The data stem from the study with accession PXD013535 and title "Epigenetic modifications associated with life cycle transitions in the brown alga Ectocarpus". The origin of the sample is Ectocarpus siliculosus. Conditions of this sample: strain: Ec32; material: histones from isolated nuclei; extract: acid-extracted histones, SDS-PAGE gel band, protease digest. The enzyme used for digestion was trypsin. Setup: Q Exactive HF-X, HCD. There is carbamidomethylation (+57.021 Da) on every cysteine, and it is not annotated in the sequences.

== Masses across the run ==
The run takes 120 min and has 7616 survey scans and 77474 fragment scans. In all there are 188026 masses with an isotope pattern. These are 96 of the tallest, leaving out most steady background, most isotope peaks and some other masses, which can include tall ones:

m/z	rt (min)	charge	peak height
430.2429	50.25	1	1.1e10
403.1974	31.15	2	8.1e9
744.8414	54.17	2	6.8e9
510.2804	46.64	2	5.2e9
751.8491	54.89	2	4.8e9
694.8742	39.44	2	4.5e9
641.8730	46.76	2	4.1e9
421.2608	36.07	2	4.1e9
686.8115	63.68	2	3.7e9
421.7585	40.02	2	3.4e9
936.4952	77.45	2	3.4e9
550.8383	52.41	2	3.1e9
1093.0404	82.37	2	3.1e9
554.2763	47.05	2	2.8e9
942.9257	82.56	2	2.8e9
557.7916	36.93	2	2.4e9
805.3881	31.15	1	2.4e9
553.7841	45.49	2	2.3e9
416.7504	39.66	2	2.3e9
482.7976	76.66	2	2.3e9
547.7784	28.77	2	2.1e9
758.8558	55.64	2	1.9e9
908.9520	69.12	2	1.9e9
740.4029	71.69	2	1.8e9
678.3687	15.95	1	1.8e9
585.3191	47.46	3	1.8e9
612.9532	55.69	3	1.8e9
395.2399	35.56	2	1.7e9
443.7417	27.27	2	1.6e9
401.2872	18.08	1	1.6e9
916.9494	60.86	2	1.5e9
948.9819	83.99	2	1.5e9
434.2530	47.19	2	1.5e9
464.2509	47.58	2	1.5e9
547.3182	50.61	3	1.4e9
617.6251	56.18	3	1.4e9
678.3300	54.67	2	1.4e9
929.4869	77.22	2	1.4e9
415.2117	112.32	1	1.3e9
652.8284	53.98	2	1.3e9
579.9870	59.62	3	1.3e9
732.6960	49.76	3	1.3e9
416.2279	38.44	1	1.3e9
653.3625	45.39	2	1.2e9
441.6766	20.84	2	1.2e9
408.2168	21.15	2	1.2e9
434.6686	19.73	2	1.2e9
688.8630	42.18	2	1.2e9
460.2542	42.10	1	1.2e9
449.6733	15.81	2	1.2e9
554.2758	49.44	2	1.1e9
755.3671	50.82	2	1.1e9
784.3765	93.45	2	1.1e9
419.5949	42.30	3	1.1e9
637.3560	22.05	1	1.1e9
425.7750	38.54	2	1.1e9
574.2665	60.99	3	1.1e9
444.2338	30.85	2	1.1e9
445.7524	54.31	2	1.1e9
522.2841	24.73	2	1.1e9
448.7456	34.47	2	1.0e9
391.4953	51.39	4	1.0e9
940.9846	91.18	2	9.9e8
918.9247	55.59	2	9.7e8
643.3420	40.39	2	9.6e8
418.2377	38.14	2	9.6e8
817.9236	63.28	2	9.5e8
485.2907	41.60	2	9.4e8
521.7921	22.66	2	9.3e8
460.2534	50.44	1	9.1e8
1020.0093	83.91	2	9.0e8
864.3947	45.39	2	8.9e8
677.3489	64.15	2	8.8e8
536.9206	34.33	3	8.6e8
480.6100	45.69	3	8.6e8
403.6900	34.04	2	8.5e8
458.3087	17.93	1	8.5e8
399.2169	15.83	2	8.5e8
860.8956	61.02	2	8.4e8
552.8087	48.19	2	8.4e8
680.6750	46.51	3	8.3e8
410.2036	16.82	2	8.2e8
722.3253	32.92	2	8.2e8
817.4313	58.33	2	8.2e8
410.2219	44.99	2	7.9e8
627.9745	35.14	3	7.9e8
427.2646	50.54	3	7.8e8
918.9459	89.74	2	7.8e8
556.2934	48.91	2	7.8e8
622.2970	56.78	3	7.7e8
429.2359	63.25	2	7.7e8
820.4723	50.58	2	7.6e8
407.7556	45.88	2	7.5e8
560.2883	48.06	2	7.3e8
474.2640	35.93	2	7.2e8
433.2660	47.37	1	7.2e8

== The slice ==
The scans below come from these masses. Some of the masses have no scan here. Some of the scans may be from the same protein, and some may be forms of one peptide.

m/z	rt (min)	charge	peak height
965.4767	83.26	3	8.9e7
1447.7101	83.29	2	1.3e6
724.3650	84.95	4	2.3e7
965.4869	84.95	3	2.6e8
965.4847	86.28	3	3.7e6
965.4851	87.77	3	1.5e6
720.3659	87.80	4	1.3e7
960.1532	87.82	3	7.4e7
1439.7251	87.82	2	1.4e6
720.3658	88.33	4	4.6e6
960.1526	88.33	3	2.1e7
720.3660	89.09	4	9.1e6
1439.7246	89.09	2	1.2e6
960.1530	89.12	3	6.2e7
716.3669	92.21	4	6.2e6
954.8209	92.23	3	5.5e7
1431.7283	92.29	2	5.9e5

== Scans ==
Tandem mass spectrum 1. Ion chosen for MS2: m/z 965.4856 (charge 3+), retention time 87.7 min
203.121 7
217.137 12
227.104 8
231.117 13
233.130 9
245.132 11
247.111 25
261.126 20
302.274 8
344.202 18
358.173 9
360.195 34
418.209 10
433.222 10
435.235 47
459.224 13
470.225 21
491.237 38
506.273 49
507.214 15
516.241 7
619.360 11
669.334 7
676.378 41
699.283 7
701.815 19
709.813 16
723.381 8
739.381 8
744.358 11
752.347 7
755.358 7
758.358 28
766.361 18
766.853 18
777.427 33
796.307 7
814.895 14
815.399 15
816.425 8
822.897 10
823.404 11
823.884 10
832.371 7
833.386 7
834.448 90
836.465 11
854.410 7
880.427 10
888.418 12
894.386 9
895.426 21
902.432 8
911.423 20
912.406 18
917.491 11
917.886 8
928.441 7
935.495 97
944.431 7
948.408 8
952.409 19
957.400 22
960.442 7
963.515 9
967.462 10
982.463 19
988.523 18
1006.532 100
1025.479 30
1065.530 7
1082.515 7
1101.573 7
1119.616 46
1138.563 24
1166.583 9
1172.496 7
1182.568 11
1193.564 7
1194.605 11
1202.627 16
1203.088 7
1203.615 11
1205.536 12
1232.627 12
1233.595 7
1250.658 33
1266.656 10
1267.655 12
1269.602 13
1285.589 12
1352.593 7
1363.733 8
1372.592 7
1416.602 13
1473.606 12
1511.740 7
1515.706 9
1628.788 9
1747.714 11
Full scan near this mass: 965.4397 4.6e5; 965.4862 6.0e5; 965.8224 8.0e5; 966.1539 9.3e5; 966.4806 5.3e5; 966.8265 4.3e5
Matched peaks: 435.235 = y3; 506.273 = y4; 619.360 = y5; 676.378 = y6; 777.427 = y7; 834.448 = y8; 935.495 = y9; 1006.532 = y10; 1119.616 = y11; 1266.656 = y12; 231.117 = b2; 344.202 = b3; 491.237 = b4; 701.815 = b12++; 1515.706 = b13; 758.358 = b13++; 1628.788 = b14; 814.895 = b14++; 888.418 = b15++; 418.209 = y3-NH3; 917.491 = y9-H2O; 988.523 = y10-H2O; 203.121 = a2; 217.137 = ML-CO internal; 227.104 = PE internal; 233.130 = LM(ox)-CO internal; 245.132 = ML internal; 261.126 = LM(ox) internal; 470.225 = PEDK internal; 815.399 = b14++ isotope; 1267.655 = y12 isotope
Call: VMLM(ox)PEDKPETDLIM(ox)IATGTGIAPYR
Assignment confidence: tentative, 55%
Close rivals: VM(ox)LMPEDKPETDLIM(ox)IATGTGIAPYR, tentative, 40%

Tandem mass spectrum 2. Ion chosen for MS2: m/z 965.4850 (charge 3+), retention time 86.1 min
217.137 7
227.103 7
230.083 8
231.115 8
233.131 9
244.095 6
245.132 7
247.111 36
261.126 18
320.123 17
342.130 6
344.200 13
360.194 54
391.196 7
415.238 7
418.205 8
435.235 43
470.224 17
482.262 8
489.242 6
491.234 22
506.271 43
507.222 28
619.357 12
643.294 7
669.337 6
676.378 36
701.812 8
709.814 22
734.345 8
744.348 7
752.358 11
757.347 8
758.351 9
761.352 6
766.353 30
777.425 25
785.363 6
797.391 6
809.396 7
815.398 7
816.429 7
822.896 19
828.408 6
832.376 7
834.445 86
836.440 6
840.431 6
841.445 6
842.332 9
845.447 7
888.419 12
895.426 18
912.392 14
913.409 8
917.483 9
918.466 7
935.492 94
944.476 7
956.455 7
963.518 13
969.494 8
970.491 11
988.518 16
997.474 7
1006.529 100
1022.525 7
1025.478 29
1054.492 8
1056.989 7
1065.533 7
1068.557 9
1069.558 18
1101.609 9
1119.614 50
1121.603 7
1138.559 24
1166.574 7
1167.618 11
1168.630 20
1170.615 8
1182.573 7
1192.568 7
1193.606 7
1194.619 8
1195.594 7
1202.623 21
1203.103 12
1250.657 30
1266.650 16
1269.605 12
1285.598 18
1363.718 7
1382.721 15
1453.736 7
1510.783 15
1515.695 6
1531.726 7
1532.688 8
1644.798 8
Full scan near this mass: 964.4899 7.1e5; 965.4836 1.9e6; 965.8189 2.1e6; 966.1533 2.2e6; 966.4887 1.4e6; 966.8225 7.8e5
Matched peaks: 435.235 = y3; 506.271 = y4; 619.357 = y5; 676.378 = y6; 777.425 = y7; 834.445 = y8; 935.492 = y9; 1006.529 = y10; 1119.614 = y11; 1250.657 = y12; 1194.619 = y22++; 247.111 = b2; 360.194 = b3; 709.814 = b12++; 766.353 = b13++; 1644.798 = b14; 822.896 = b14++; 888.419 = b15++; 418.205 = y3-NH3; 489.242 = y4-NH3; 816.429 = y8-H2O; 917.483 = y9-H2O; 918.466 = y9-NH3; 988.518 = y10-H2O; 1101.609 = y11-H2O; 643.294 = b11-H2O++; 757.347 = b13-H2O++; 217.137 = IM-CO internal; 227.103 = PE internal; 233.131 = M(ox)L-CO internal; 245.132 = IM internal; 261.126 = M(ox)L internal; 342.130 = PED internal; 470.224 = PEDK internal
Call: VM(ox)LM(ox)PEDKPETDLIMIATGTGIAPYR
Assignment confidence: fairly confident, 90%
Close rivals: VM(ox)LMPEDKPETDLIM(ox)IATGTGIAPYR, doubtful, 5%
Looks chimeric with: FGDVGADVVVESTGIFTSK (2+, m/z 964.49): 320.123 = b3; 482.262 = y4; 969.494 = y9; 1068.557 = y10; 1167.618 = y11

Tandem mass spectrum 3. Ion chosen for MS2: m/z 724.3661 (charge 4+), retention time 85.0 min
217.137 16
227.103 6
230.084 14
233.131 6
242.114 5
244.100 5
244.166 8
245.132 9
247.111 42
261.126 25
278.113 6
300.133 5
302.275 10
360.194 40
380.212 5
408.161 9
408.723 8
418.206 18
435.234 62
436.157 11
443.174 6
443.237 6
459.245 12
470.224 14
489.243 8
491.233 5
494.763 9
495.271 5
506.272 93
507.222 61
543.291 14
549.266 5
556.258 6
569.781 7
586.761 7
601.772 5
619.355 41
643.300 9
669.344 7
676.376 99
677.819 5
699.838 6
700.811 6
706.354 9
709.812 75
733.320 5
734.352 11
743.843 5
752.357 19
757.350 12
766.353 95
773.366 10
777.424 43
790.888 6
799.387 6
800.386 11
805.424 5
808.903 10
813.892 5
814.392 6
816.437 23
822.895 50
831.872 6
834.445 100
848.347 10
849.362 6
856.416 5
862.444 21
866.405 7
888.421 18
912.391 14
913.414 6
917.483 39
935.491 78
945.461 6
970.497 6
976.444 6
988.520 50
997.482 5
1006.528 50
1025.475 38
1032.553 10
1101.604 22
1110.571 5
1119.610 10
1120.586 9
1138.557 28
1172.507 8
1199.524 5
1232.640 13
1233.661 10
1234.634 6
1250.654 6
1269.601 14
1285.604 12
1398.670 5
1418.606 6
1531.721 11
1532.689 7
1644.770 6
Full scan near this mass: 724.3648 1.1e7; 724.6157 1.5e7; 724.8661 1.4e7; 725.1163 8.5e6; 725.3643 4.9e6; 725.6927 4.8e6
The same neutral mass as scan 2, in a different charge state. Shared peaks include scan 2's y5, y6, y7, y8, y9, y10, y11 and y12.
Matched peaks: 435.234 = y3; 506.272 = y4; 619.355 = y5; 676.376 = y6; 777.424 = y7; 834.445 = y8; 935.491 = y9; 1006.528 = y10; 1119.610 = y11; 1250.654 = y12; 247.111 = b2; 360.194 = b3; 733.320 = b6; 848.347 = b7; 976.444 = b8; 601.772 = b10++; 1418.606 = b12; 709.812 = b12++; 766.353 = b13++; 1644.770 = b14; 822.895 = b14++; 888.421 = b15++; 418.206 = y3-NH3; 489.243 = y4-NH3; 380.212 = y7-H2O++; 816.437 = y8-H2O; 408.723 = y8-H2O++; 917.483 = y9-H2O; 459.245 = y9-H2O++; 988.520 = y10-H2O; 494.763 = y10-H2O++; 1101.604 = y11-H2O; 1232.640 = y12-H2O; 700.811 = b12-H2O++; 757.350 = b13-H2O++; 813.892 = b14-H2O++; 217.137 = IM-CO internal; 227.103 = PE internal; 233.131 = M(ox)L-CO internal; 245.132 = IM internal; 261.126 = M(ox)L internal; 408.161 = M(ox)LM(ox) internal; 443.174 = PETD internal; 470.224 = PEDK internal; 556.258 = PETDL internal; 669.344 = PETDLI internal; 814.392 = b14-H2O++ isotope
Call: VM(ox)LM(ox)PEDKPETDLIMIATGTGIAPYR
Assignment confidence: confident, 99%

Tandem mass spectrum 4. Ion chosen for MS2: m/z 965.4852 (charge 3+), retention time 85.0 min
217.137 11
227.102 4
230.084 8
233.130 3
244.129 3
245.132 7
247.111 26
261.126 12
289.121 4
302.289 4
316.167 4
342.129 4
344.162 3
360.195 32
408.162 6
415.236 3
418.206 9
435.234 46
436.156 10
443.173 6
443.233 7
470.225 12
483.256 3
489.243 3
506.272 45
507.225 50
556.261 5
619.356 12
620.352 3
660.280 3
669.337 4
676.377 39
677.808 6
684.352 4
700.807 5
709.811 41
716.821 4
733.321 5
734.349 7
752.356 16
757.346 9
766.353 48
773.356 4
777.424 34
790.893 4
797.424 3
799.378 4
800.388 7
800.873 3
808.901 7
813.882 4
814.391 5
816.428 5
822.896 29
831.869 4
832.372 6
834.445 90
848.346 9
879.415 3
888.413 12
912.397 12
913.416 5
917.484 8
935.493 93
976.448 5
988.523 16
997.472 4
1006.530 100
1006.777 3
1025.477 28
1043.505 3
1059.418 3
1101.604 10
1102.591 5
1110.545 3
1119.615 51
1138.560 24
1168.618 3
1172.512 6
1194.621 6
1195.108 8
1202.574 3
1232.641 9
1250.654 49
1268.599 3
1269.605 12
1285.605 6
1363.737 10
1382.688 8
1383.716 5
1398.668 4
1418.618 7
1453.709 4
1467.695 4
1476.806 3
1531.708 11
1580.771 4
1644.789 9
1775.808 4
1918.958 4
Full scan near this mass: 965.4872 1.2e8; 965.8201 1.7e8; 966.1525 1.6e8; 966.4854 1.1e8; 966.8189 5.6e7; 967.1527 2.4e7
Same precursor as scan 2. The peaks in common include scan 2's y5, y6, y7, y8, y9, y10, y11 and y12.
Matched peaks: 435.234 = y3; 506.272 = y4; 619.356 = y5; 676.377 = y6; 777.424 = y7; 834.445 = y8; 935.493 = y9; 1006.530 = y10; 1119.615 = y11; 1250.654 = y12; 1363.737 = y13; 247.111 = b2; 360.195 = b3; 507.225 = b4; 733.321 = b6; 848.346 = b7; 976.448 = b8; 1418.618 = b12; 709.811 = b12++; 1531.708 = b13; 766.353 = b13++; 1644.789 = b14; 822.896 = b14++; 1775.808 = b15; 888.413 = b15++; 418.206 = y3-NH3; 489.243 = y4-NH3; 816.428 = y8-H2O; 917.484 = y9-H2O; 988.523 = y10-H2O; 1101.604 = y11-H2O; 1102.591 = y11-NH3; 1232.641 = y12-H2O; 443.233 = b4-CH4SO; 700.807 = b12-H2O++; 1467.695 = b13-CH4SO; 757.346 = b13-H2O++; 813.882 = b14-H2O++; 879.415 = b15-H2O++; 217.137 = IM-CO internal; 227.102 = PE internal; 233.130 = M(ox)L-CO internal; 244.129 = DK internal; 245.132 = IM internal; 261.126 = M(ox)L internal; 316.167 = MIA internal; 342.129 = PED internal; 408.162 = M(ox)LM(ox) internal; 443.173 = PETD internal; 470.225 = PEDK internal; 556.261 = PETDL internal
Call: VM(ox)LM(ox)PEDKPETDLIMIATGTGIAPYR
Assignment confidence: confident, 99%

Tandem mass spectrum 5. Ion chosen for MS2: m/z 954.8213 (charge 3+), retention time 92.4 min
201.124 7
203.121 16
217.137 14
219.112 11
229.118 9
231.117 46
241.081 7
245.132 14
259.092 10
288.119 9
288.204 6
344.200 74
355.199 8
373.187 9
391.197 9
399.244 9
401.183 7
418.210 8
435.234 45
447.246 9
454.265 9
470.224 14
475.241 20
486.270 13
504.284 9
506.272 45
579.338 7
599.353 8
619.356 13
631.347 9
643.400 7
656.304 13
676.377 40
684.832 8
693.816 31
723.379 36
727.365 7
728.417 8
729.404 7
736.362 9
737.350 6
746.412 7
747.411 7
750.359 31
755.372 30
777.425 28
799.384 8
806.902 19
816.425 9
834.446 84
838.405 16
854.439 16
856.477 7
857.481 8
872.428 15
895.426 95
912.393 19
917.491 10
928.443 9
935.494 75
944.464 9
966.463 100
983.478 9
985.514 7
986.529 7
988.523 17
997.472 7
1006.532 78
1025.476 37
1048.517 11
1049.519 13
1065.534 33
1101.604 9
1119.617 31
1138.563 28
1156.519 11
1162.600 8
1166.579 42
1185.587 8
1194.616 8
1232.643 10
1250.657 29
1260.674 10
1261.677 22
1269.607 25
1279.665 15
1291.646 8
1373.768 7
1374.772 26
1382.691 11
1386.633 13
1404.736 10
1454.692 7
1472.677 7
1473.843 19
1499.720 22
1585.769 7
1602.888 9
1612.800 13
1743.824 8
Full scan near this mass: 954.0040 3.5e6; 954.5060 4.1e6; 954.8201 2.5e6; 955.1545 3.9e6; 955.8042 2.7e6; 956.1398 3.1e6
Compared with scan 2, the neutral mass is about 31.99 Da lighter. Recurring here: that scan's y6, y7, y8, y9, y10, y11, y12 and y22++. Shifted by that mass, divided by the ion's charge: scan 2's b12++ to 693.816, b13++ to 750.359, b14 to 1612.800, b14++ to 806.902, b15++ to 872.428.
Matched peaks: 435.234 = y3; 506.272 = y4; 619.356 = y5; 676.377 = y6; 777.425 = y7; 834.446 = y8; 935.494 = y9; 1006.532 = y10; 1119.617 = y11; 1250.657 = y12; 1194.616 = y22++; 231.117 = b2; 344.200 = b3; 475.241 = b4; 944.464 = b8; 1386.633 = b12; 693.816 = b12++; 1499.720 = b13; 750.359 = b13++; 1612.800 = b14; 806.902 = b14++; 1743.824 = b15; 872.428 = b15++; 418.210 = y3-NH3; 917.491 = y9-H2O; 988.523 = y10-H2O; 1101.604 = y11-H2O; 1232.643 = y12-H2O; 203.121 = a2; 447.246 = a4; 201.124 = DL-CO internal; 217.137 = ML-CO internal; 229.118 = DL internal; 245.132 = ML internal; 355.199 = KPE internal; 470.224 = PEDK internal
Call: VMLMPEDKPETDLIMIATGTGIAPYR
Assignment confidence: confident, 99%
Looks chimeric with: VDWPSAVVEGGSSGSGLLTVAGDGSYQLR (3+, m/z 955.47): 288.204 = y2; 401.183 = b3; 656.304 = b6; 723.379 = y6; 755.372 = b7; 838.405 = y7; 854.439 = b8; 895.426 = y8; 966.463 = y9; 983.478 = b9; 1065.534 = y10; 1166.579 = y11; 1279.665 = y12

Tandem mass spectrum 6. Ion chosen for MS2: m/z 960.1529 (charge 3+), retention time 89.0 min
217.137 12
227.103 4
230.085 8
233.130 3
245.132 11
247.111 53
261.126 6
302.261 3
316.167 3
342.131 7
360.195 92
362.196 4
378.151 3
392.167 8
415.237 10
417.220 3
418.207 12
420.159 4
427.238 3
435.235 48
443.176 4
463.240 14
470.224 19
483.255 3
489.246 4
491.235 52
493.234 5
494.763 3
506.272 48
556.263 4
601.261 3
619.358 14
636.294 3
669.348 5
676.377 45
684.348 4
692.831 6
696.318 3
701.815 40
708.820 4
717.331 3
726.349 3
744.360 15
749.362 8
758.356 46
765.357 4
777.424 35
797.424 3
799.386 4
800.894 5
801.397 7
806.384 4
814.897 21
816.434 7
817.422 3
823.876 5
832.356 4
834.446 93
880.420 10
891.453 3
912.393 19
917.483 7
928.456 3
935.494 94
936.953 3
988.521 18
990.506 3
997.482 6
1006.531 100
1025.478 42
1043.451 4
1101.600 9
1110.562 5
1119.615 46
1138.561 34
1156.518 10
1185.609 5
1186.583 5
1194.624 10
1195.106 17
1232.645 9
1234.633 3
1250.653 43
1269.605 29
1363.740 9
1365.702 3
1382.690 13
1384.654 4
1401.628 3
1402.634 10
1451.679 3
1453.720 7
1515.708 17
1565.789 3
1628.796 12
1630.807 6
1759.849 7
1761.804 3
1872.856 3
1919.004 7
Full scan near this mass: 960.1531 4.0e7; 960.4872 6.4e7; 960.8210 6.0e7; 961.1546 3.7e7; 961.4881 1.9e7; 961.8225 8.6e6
Against scan 2, the neutral mass is about 16.00 Da lighter. Recurring here: that scan's y5, y6, y7, y8, y9, y10, y11 and y12. Moved by the same mass, divided by the ion's charge: that scan's b12++ to 701.815, b13++ to 758.356, b14 to 1628.796, b14++ to 814.897, b15++ to 880.420.
Matched peaks: 435.235 = y3; 506.272 = y4; 619.358 = y5; 676.377 = y6; 777.424 = y7; 834.446 = y8; 935.494 = y9; 1006.531 = y10; 1119.615 = y11; 1250.653 = y12; 1363.740 = y13; 1919.004 = y18; 247.111 = b2; 360.195 = b3; 491.235 = b4; 717.331 = b6; 832.356 = b7; 1402.634 = b12; 701.815 = b12++; 1515.708 = b13; 758.356 = b13++; 1628.796 = b14; 814.897 = b14++; 880.420 = b15++; 936.953 = b16++; 418.207 = y3-NH3; 489.246 = y4-NH3; 816.434 = y8-H2O; 817.422 = y8-NH3; 917.483 = y9-H2O; 988.521 = y10-H2O; 494.763 = y10-H2O++; 1101.600 = y11-H2O; 1232.645 = y12-H2O; 1185.609 = y22-H2O++; 427.238 = b4-CH4SO; 806.384 = b14-NH3++; 928.456 = b16-NH3++; 463.240 = a4; 217.137 = LM-CO internal; 227.103 = PE internal; 233.130 = M(ox)L-CO internal; 245.132 = LM internal; 261.126 = M(ox)L internal; 316.167 = MIA internal; 342.131 = PED internal; 392.167 = M(ox)LM internal; 443.176 = PETD internal; 470.224 = PEDK internal; 556.263 = PETDL internal; 669.348 = PETDLI internal; 696.318 = PEDKPE internal
Call: VM(ox)LMPEDKPETDLIMIATGTGIAPYR
Assignment confidence: confident, 99%

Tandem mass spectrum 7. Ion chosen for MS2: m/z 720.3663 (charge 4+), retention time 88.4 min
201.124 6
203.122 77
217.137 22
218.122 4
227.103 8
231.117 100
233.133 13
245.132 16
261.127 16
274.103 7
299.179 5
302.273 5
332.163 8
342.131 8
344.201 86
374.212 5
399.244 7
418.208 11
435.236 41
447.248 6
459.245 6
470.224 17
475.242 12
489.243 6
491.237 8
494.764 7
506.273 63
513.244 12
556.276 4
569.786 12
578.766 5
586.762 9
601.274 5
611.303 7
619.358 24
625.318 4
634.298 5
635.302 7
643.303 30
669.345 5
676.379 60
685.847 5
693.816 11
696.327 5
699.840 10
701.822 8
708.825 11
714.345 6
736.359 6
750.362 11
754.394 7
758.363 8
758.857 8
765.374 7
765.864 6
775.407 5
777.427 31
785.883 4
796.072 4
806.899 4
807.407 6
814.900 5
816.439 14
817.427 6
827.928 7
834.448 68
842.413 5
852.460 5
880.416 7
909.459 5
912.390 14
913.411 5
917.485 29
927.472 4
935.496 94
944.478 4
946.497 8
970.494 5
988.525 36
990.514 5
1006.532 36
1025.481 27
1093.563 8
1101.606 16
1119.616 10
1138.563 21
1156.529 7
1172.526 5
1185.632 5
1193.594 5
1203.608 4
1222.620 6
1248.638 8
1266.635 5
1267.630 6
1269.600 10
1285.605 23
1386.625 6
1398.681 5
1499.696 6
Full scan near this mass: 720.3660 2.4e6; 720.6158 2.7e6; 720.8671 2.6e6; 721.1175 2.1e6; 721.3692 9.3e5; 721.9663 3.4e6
The same neutral mass as scan 6, at another charge. A modification may sit on another residue here, which would move the fragments between the two sites. Shared peaks include scan 6's y4, y5, y6, y7, y8, y9, y10 and y11.
Matched peaks: 435.236 = y3; 218.122 = y3++; 506.273 = y4; 619.358 = y5; 676.379 = y6; 777.427 = y7; 834.448 = y8; 935.496 = y9; 1006.532 = y10; 1119.616 = y11; 231.117 = b2; 344.201 = b3; 475.242 = b4; 1386.625 = b12; 693.816 = b12++; 750.362 = b13++; 806.899 = b14++; 880.416 = b15++; 1222.620 = b23++; 418.208 = y3-NH3; 489.243 = y4-NH3; 816.439 = y8-H2O; 817.427 = y8-NH3; 917.485 = y9-H2O; 459.245 = y9-H2O++; 988.525 = y10-H2O; 494.764 = y10-H2O++; 1101.606 = y11-H2O; 1248.638 = y12-H2O; 625.318 = y12-NH3++; 1193.594 = y22-H2O++; 203.122 = a2; 447.248 = a4; 217.137 = ML-CO internal; 227.103 = PE internal; 233.133 = IM(ox)-CO internal; 245.132 = ML internal; 261.127 = IM(ox) internal; 332.163 = M(ox)IA internal; 342.131 = PED internal; 374.212 = LIM(ox) internal; 470.224 = PEDK internal; 669.345 = PETDLI internal; 807.407 = b14++ isotope
Call: VMLMPEDKPETDLIM(ox)IATGTGIAPYR
Assignment confidence: fairly confident, 95%

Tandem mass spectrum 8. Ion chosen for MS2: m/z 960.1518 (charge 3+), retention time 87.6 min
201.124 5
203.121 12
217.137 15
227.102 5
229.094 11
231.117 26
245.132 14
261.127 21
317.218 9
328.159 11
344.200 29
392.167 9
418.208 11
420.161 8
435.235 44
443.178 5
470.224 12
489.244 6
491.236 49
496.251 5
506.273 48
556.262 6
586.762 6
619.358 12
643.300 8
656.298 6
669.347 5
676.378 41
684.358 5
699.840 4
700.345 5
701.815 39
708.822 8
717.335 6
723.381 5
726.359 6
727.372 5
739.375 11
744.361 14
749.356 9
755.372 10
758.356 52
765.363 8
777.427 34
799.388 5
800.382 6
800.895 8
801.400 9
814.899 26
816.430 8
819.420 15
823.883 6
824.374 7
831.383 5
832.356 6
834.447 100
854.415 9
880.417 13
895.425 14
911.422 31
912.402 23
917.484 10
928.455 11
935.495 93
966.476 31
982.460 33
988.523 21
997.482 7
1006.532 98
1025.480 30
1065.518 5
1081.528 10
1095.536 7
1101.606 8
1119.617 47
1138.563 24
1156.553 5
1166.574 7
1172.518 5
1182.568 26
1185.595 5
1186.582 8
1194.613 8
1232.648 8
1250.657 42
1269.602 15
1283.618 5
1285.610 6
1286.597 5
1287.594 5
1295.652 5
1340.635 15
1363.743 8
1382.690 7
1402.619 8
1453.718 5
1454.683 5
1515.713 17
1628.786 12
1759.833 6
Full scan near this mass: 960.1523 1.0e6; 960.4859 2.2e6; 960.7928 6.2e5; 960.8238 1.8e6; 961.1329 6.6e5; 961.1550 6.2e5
The same neutral mass as scan 7, in a different charge state. A modification may sit on another residue here, which would move the fragments between the two sites. Shared peaks include scan 7's y4, y5, y6, y7, y8, y9, y10 and y11.
Matched peaks: 435.235 = y3; 506.273 = y4; 619.358 = y5; 676.378 = y6; 777.427 = y7; 834.447 = y8; 935.495 = y9; 1006.532 = y10; 1119.617 = y11; 1250.657 = y12; 1363.743 = y13; 1194.613 = y22++; 231.117 = b2; 344.200 = b3; 491.236 = b4; 717.335 = b6; 832.356 = b7; 1287.594 = b11; 1402.619 = b12; 701.815 = b12++; 1515.713 = b13; 758.356 = b13++; 1628.786 = b14; 814.899 = b14++; 1759.833 = b15; 880.417 = b15++; 418.208 = y3-NH3; 489.244 = y4-NH3; 816.430 = y8-H2O; 917.484 = y9-H2O; 988.523 = y10-H2O; 1101.606 = y11-H2O; 1232.648 = y12-H2O; 1185.595 = y22-H2O++; 749.356 = b13-H2O++; 928.455 = b16-NH3++; 203.121 = a2; 217.137 = ML-CO internal; 227.102 = PE internal; 245.132 = ML internal; 261.127 = LM(ox) internal; 392.167 = MLM(ox) internal; 443.178 = PETD internal; 470.224 = PEDK internal; 556.262 = PETDL internal; 669.347 = PETDLI internal
Call: VMLM(ox)PEDKPETDLIMIATGTGIAPYR
Assignment confidence: confident, 99%

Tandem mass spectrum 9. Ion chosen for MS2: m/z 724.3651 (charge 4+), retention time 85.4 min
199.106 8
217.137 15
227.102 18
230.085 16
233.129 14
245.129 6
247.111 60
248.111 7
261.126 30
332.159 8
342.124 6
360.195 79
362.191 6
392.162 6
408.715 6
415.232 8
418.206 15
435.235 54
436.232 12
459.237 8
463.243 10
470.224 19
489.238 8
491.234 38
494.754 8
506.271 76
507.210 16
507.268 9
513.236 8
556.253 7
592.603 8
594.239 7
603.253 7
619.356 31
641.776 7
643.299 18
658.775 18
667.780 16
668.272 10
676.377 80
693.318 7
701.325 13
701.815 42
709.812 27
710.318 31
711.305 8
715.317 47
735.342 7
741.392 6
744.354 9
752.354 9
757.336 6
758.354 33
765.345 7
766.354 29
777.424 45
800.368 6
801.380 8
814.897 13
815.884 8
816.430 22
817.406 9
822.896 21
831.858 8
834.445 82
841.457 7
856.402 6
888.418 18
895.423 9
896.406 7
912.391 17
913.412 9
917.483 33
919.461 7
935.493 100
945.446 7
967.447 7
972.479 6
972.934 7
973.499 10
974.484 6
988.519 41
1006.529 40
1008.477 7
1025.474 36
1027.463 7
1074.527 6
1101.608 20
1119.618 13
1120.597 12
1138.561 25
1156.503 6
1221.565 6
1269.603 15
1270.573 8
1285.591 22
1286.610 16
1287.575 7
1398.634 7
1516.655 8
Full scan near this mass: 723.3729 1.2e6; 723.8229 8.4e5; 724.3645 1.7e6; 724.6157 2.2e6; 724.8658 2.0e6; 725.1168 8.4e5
The same neutral mass as scan 2, in a different charge state. A modification may sit on another residue here, which would move the fragments between the two sites. The peaks in common include scan 2's y4, y5, y6, y7, y8, y9, y10 and y11.
Matched peaks: 435.235 = y3; 506.271 = y4; 619.356 = y5; 676.377 = y6; 777.424 = y7; 834.445 = y8; 935.493 = y9; 1006.529 = y10; 1119.618 = y11; 247.111 = b2; 360.195 = b3; 491.234 = b4; 701.815 = b12++; 758.354 = b13++; 814.897 = b14++; 888.418 = b15++; 418.206 = y3-NH3; 245.129 = y4-NH3++; 816.430 = y8-H2O; 917.483 = y9-H2O; 988.519 = y10-H2O; 1101.608 = y11-H2O; 1270.573 = b11-NH3; 463.243 = a4; 199.106 = PE-CO internal; 227.102 = PE internal; 261.126 = M(ox)L internal; 332.159 = APY internal; 470.224 = PEDK internal; 489.238 = DLIM(ox) internal
Call: VM(ox)LMPEDKPETDLIM(ox)IATGTGIAPYR
Assignment confidence: fairly confident, 95%

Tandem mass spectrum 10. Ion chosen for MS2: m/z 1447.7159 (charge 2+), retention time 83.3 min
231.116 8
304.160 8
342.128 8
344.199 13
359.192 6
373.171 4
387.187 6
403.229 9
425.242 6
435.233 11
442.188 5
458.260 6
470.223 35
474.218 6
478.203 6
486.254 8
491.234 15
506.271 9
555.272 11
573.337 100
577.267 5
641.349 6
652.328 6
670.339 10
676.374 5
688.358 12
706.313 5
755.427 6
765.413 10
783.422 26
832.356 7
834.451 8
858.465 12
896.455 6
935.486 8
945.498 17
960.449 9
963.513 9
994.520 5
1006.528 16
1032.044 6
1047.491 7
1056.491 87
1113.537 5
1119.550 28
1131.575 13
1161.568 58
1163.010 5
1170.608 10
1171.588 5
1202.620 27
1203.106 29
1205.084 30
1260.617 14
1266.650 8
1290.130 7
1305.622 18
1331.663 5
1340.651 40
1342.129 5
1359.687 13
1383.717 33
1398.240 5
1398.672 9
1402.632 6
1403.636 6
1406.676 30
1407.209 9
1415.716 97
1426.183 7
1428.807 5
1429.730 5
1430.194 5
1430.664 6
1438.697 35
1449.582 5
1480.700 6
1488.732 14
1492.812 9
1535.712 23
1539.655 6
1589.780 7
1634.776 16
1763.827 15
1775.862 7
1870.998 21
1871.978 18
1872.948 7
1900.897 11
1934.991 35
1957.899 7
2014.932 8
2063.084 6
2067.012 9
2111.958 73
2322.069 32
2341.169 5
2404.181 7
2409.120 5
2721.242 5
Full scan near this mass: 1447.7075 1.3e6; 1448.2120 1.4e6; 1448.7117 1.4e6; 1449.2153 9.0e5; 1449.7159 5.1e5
Same neutral mass as scan 9, in a different charge state, but 2 min earlier. A modification may sit on another residue here, which would move the fragments between the two sites. Recurring here: scan 9's b4, y3, y4, y6, y8, y9 and y10.
Matched peaks: 435.233 = y3; 506.271 = y4; 676.374 = y6; 834.451 = y8; 935.486 = y9; 1006.528 = y10; 1266.650 = y12; 1492.812 = y14; 1934.991 = y18; 2063.084 = y19; 1032.044 = y19++; 2404.181 = y22; 231.116 = b2; 344.199 = b3; 491.234 = b4; 832.356 = b7; 960.449 = b8; 1402.632 = b12; 1870.998 = y18-CH4SO; 896.455 = b8-CH4SO; 1415.716 = precursor-CH4SO++; 1438.697 = precursor-H2O++; 1403.636 = b12 isotope
Call: VMLM(ox)PEDKPETDLIM(ox)IATGTGIAPYR
Assignment confidence: confident, 99%

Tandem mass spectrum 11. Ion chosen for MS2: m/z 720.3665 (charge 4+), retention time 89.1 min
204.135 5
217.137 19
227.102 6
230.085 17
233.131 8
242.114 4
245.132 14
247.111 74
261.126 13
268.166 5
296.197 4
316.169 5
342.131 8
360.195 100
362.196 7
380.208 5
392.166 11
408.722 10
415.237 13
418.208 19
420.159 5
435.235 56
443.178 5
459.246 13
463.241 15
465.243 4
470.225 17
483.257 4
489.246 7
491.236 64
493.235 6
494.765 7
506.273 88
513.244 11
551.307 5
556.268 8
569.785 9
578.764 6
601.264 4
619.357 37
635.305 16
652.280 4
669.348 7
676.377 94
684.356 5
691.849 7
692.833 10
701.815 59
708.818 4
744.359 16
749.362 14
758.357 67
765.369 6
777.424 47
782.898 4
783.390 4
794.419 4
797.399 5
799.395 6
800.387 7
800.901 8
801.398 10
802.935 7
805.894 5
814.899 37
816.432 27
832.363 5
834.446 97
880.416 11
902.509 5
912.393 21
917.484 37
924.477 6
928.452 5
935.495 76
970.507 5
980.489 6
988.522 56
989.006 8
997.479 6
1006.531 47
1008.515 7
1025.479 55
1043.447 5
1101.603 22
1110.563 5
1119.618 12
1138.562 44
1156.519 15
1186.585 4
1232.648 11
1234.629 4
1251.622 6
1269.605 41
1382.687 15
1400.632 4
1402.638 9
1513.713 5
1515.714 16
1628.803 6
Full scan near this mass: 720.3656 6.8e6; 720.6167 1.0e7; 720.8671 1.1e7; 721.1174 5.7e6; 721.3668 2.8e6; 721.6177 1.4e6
Same neutral mass as scan 6, in a different charge state and at about the same time. The peaks in common include scan 6's y4, y5, y6, y7, y8, y9, y10 and y11.
Matched peaks: 435.235 = y3; 506.273 = y4; 619.357 = y5; 676.377 = y6; 777.424 = y7; 834.446 = y8; 935.495 = y9; 1006.531 = y10; 1119.618 = y11; 247.111 = b2; 360.195 = b3; 491.236 = b4; 832.363 = b7; 701.815 = b12++; 1515.714 = b13; 758.357 = b13++; 1628.803 = b14; 814.899 = b14++; 880.416 = b15++; 418.208 = y3-NH3; 489.246 = y4-NH3; 380.208 = y7-H2O++; 816.432 = y8-H2O; 408.722 = y8-H2O++; 917.484 = y9-H2O; 459.246 = y9-H2O++; 988.522 = y10-H2O; 494.765 = y10-H2O++; 1101.603 = y11-H2O; 551.307 = y11-H2O++; 1232.648 = y12-H2O; 1251.622 = y23-NH3++; 296.197 = b3-CH4SO; 805.894 = b14-H2O++; 928.452 = b16-NH3++; 463.241 = a4; 217.137 = LM-CO internal; 227.102 = PE internal; 233.131 = M(ox)L-CO internal; 245.132 = LM internal; 261.126 = M(ox)L internal; 316.169 = MIA internal; 342.131 = PED internal; 392.166 = M(ox)LM internal; 443.178 = PETD internal; 470.225 = PEDK internal; 669.348 = PETDLI internal
Call: VM(ox)LMPEDKPETDLIMIATGTGIAPYR
Assignment confidence: confident, 99%

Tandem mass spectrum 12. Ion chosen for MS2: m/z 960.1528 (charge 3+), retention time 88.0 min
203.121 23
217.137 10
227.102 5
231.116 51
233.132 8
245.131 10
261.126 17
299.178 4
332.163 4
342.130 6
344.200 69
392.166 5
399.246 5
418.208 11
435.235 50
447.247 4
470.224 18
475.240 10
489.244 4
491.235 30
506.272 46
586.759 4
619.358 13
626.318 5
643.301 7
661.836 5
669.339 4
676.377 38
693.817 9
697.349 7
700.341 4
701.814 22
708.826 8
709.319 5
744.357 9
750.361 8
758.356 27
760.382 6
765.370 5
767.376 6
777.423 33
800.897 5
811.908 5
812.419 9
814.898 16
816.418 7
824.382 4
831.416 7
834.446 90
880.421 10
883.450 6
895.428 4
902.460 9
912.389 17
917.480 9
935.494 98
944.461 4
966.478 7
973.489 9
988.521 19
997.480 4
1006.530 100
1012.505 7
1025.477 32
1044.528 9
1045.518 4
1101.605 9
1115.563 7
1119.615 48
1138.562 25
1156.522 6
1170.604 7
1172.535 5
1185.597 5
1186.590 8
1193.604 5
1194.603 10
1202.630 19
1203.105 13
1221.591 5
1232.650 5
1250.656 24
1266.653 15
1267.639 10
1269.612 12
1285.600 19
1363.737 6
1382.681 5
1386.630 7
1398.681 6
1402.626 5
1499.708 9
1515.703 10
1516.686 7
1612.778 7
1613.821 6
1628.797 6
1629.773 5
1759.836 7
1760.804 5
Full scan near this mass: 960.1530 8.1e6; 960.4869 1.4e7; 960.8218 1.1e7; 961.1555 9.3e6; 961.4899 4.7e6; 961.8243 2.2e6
Same precursor as scan 6. A modification may sit on another residue here, which would move the fragments between the two sites. Recurring here: that scan's y6, y7, y8, y9, y10, y11, y12 and y13.
Matched peaks: 435.235 = y3; 506.272 = y4; 619.358 = y5; 676.377 = y6; 777.423 = y7; 834.446 = y8; 935.494 = y9; 1006.530 = y10; 1119.615 = y11; 1250.656 = y12; 1363.737 = y13; 1194.603 = y22++; 883.450 = y24+++; 231.116 = b2; 344.200 = b3; 491.235 = b4; 1402.626 = b12; 701.814 = b12++; 1515.703 = b13; 758.356 = b13++; 1628.797 = b14; 814.898 = b14++; 1759.836 = b15; 880.421 = b15++; 418.208 = y3-NH3; 489.244 = y4-NH3; 917.480 = y9-H2O; 988.521 = y10-H2O; 1101.605 = y11-H2O; 1232.650 = y12-H2O; 902.460 = y17-H2O++; 1185.597 = y22-H2O++; 203.121 = a2; 217.137 = ML-CO internal; 227.102 = PE internal; 233.132 = LM(ox)-CO internal; 245.131 = ML internal; 261.126 = LM(ox) internal; 342.130 = PED internal; 392.166 = MLM(ox) internal; 470.224 = PEDK internal
Call: VMLM(ox)PEDKPETDLIMIATGTGIAPYR
Assignment confidence: confident, 99%

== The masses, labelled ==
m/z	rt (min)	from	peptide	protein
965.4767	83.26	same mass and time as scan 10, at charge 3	VMLM(ox)PEDKPETDLIM(ox)IATGTGIAPYR	ferredoxin--NADP(+) reductase (D8LCX8)
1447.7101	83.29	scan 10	VMLM(ox)PEDKPETDLIM(ox)IATGTGIAPYR	ferredoxin--NADP(+) reductase (D8LCX8)
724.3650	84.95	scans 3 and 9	VM(ox)LM(ox)PEDKPETDLIMIATGTGIAPYR	ferredoxin--NADP(+) reductase (D8LCX8)
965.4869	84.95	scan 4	VM(ox)LM(ox)PEDKPETDLIMIATGTGIAPYR	ferredoxin--NADP(+) reductase (D8LCX8)
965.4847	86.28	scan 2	VM(ox)LM(ox)PEDKPETDLIMIATGTGIAPYR (site uncertain)	ferredoxin--NADP(+) reductase (D8LCX8)
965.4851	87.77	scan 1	VMLM(ox)PEDKPETDLIM(ox)IATGTGIAPYR (site uncertain)	ferredoxin--NADP(+) reductase (D8LCX8)
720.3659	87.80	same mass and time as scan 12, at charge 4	VMLM(ox)PEDKPETDLIMIATGTGIAPYR	ferredoxin--NADP(+) reductase (D8LCX8)
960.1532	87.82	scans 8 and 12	VMLM(ox)PEDKPETDLIMIATGTGIAPYR	ferredoxin--NADP(+) reductase (D8LCX8)
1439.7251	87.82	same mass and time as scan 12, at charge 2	VMLM(ox)PEDKPETDLIMIATGTGIAPYR	ferredoxin--NADP(+) reductase (D8LCX8)
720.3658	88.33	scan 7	VMLMPEDKPETDLIM(ox)IATGTGIAPYR	ferredoxin--NADP(+) reductase (D8LCX8)
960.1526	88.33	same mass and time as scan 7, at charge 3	VMLMPEDKPETDLIM(ox)IATGTGIAPYR	ferredoxin--NADP(+) reductase (D8LCX8)
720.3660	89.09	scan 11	VM(ox)LMPEDKPETDLIMIATGTGIAPYR	ferredoxin--NADP(+) reductase (D8LCX8)
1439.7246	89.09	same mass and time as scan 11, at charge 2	VM(ox)LMPEDKPETDLIMIATGTGIAPYR	ferredoxin--NADP(+) reductase (D8LCX8)
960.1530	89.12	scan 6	VM(ox)LMPEDKPETDLIMIATGTGIAPYR	ferredoxin--NADP(+) reductase (D8LCX8)
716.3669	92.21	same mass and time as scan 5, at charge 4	VMLMPEDKPETDLIMIATGTGIAPYR	ferredoxin--NADP(+) reductase (D8LCX8)
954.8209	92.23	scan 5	VMLMPEDKPETDLIMIATGTGIAPYR	ferredoxin--NADP(+) reductase (D8LCX8)
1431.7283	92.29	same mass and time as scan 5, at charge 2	VMLMPEDKPETDLIMIATGTGIAPYR	ferredoxin--NADP(+) reductase (D8LCX8)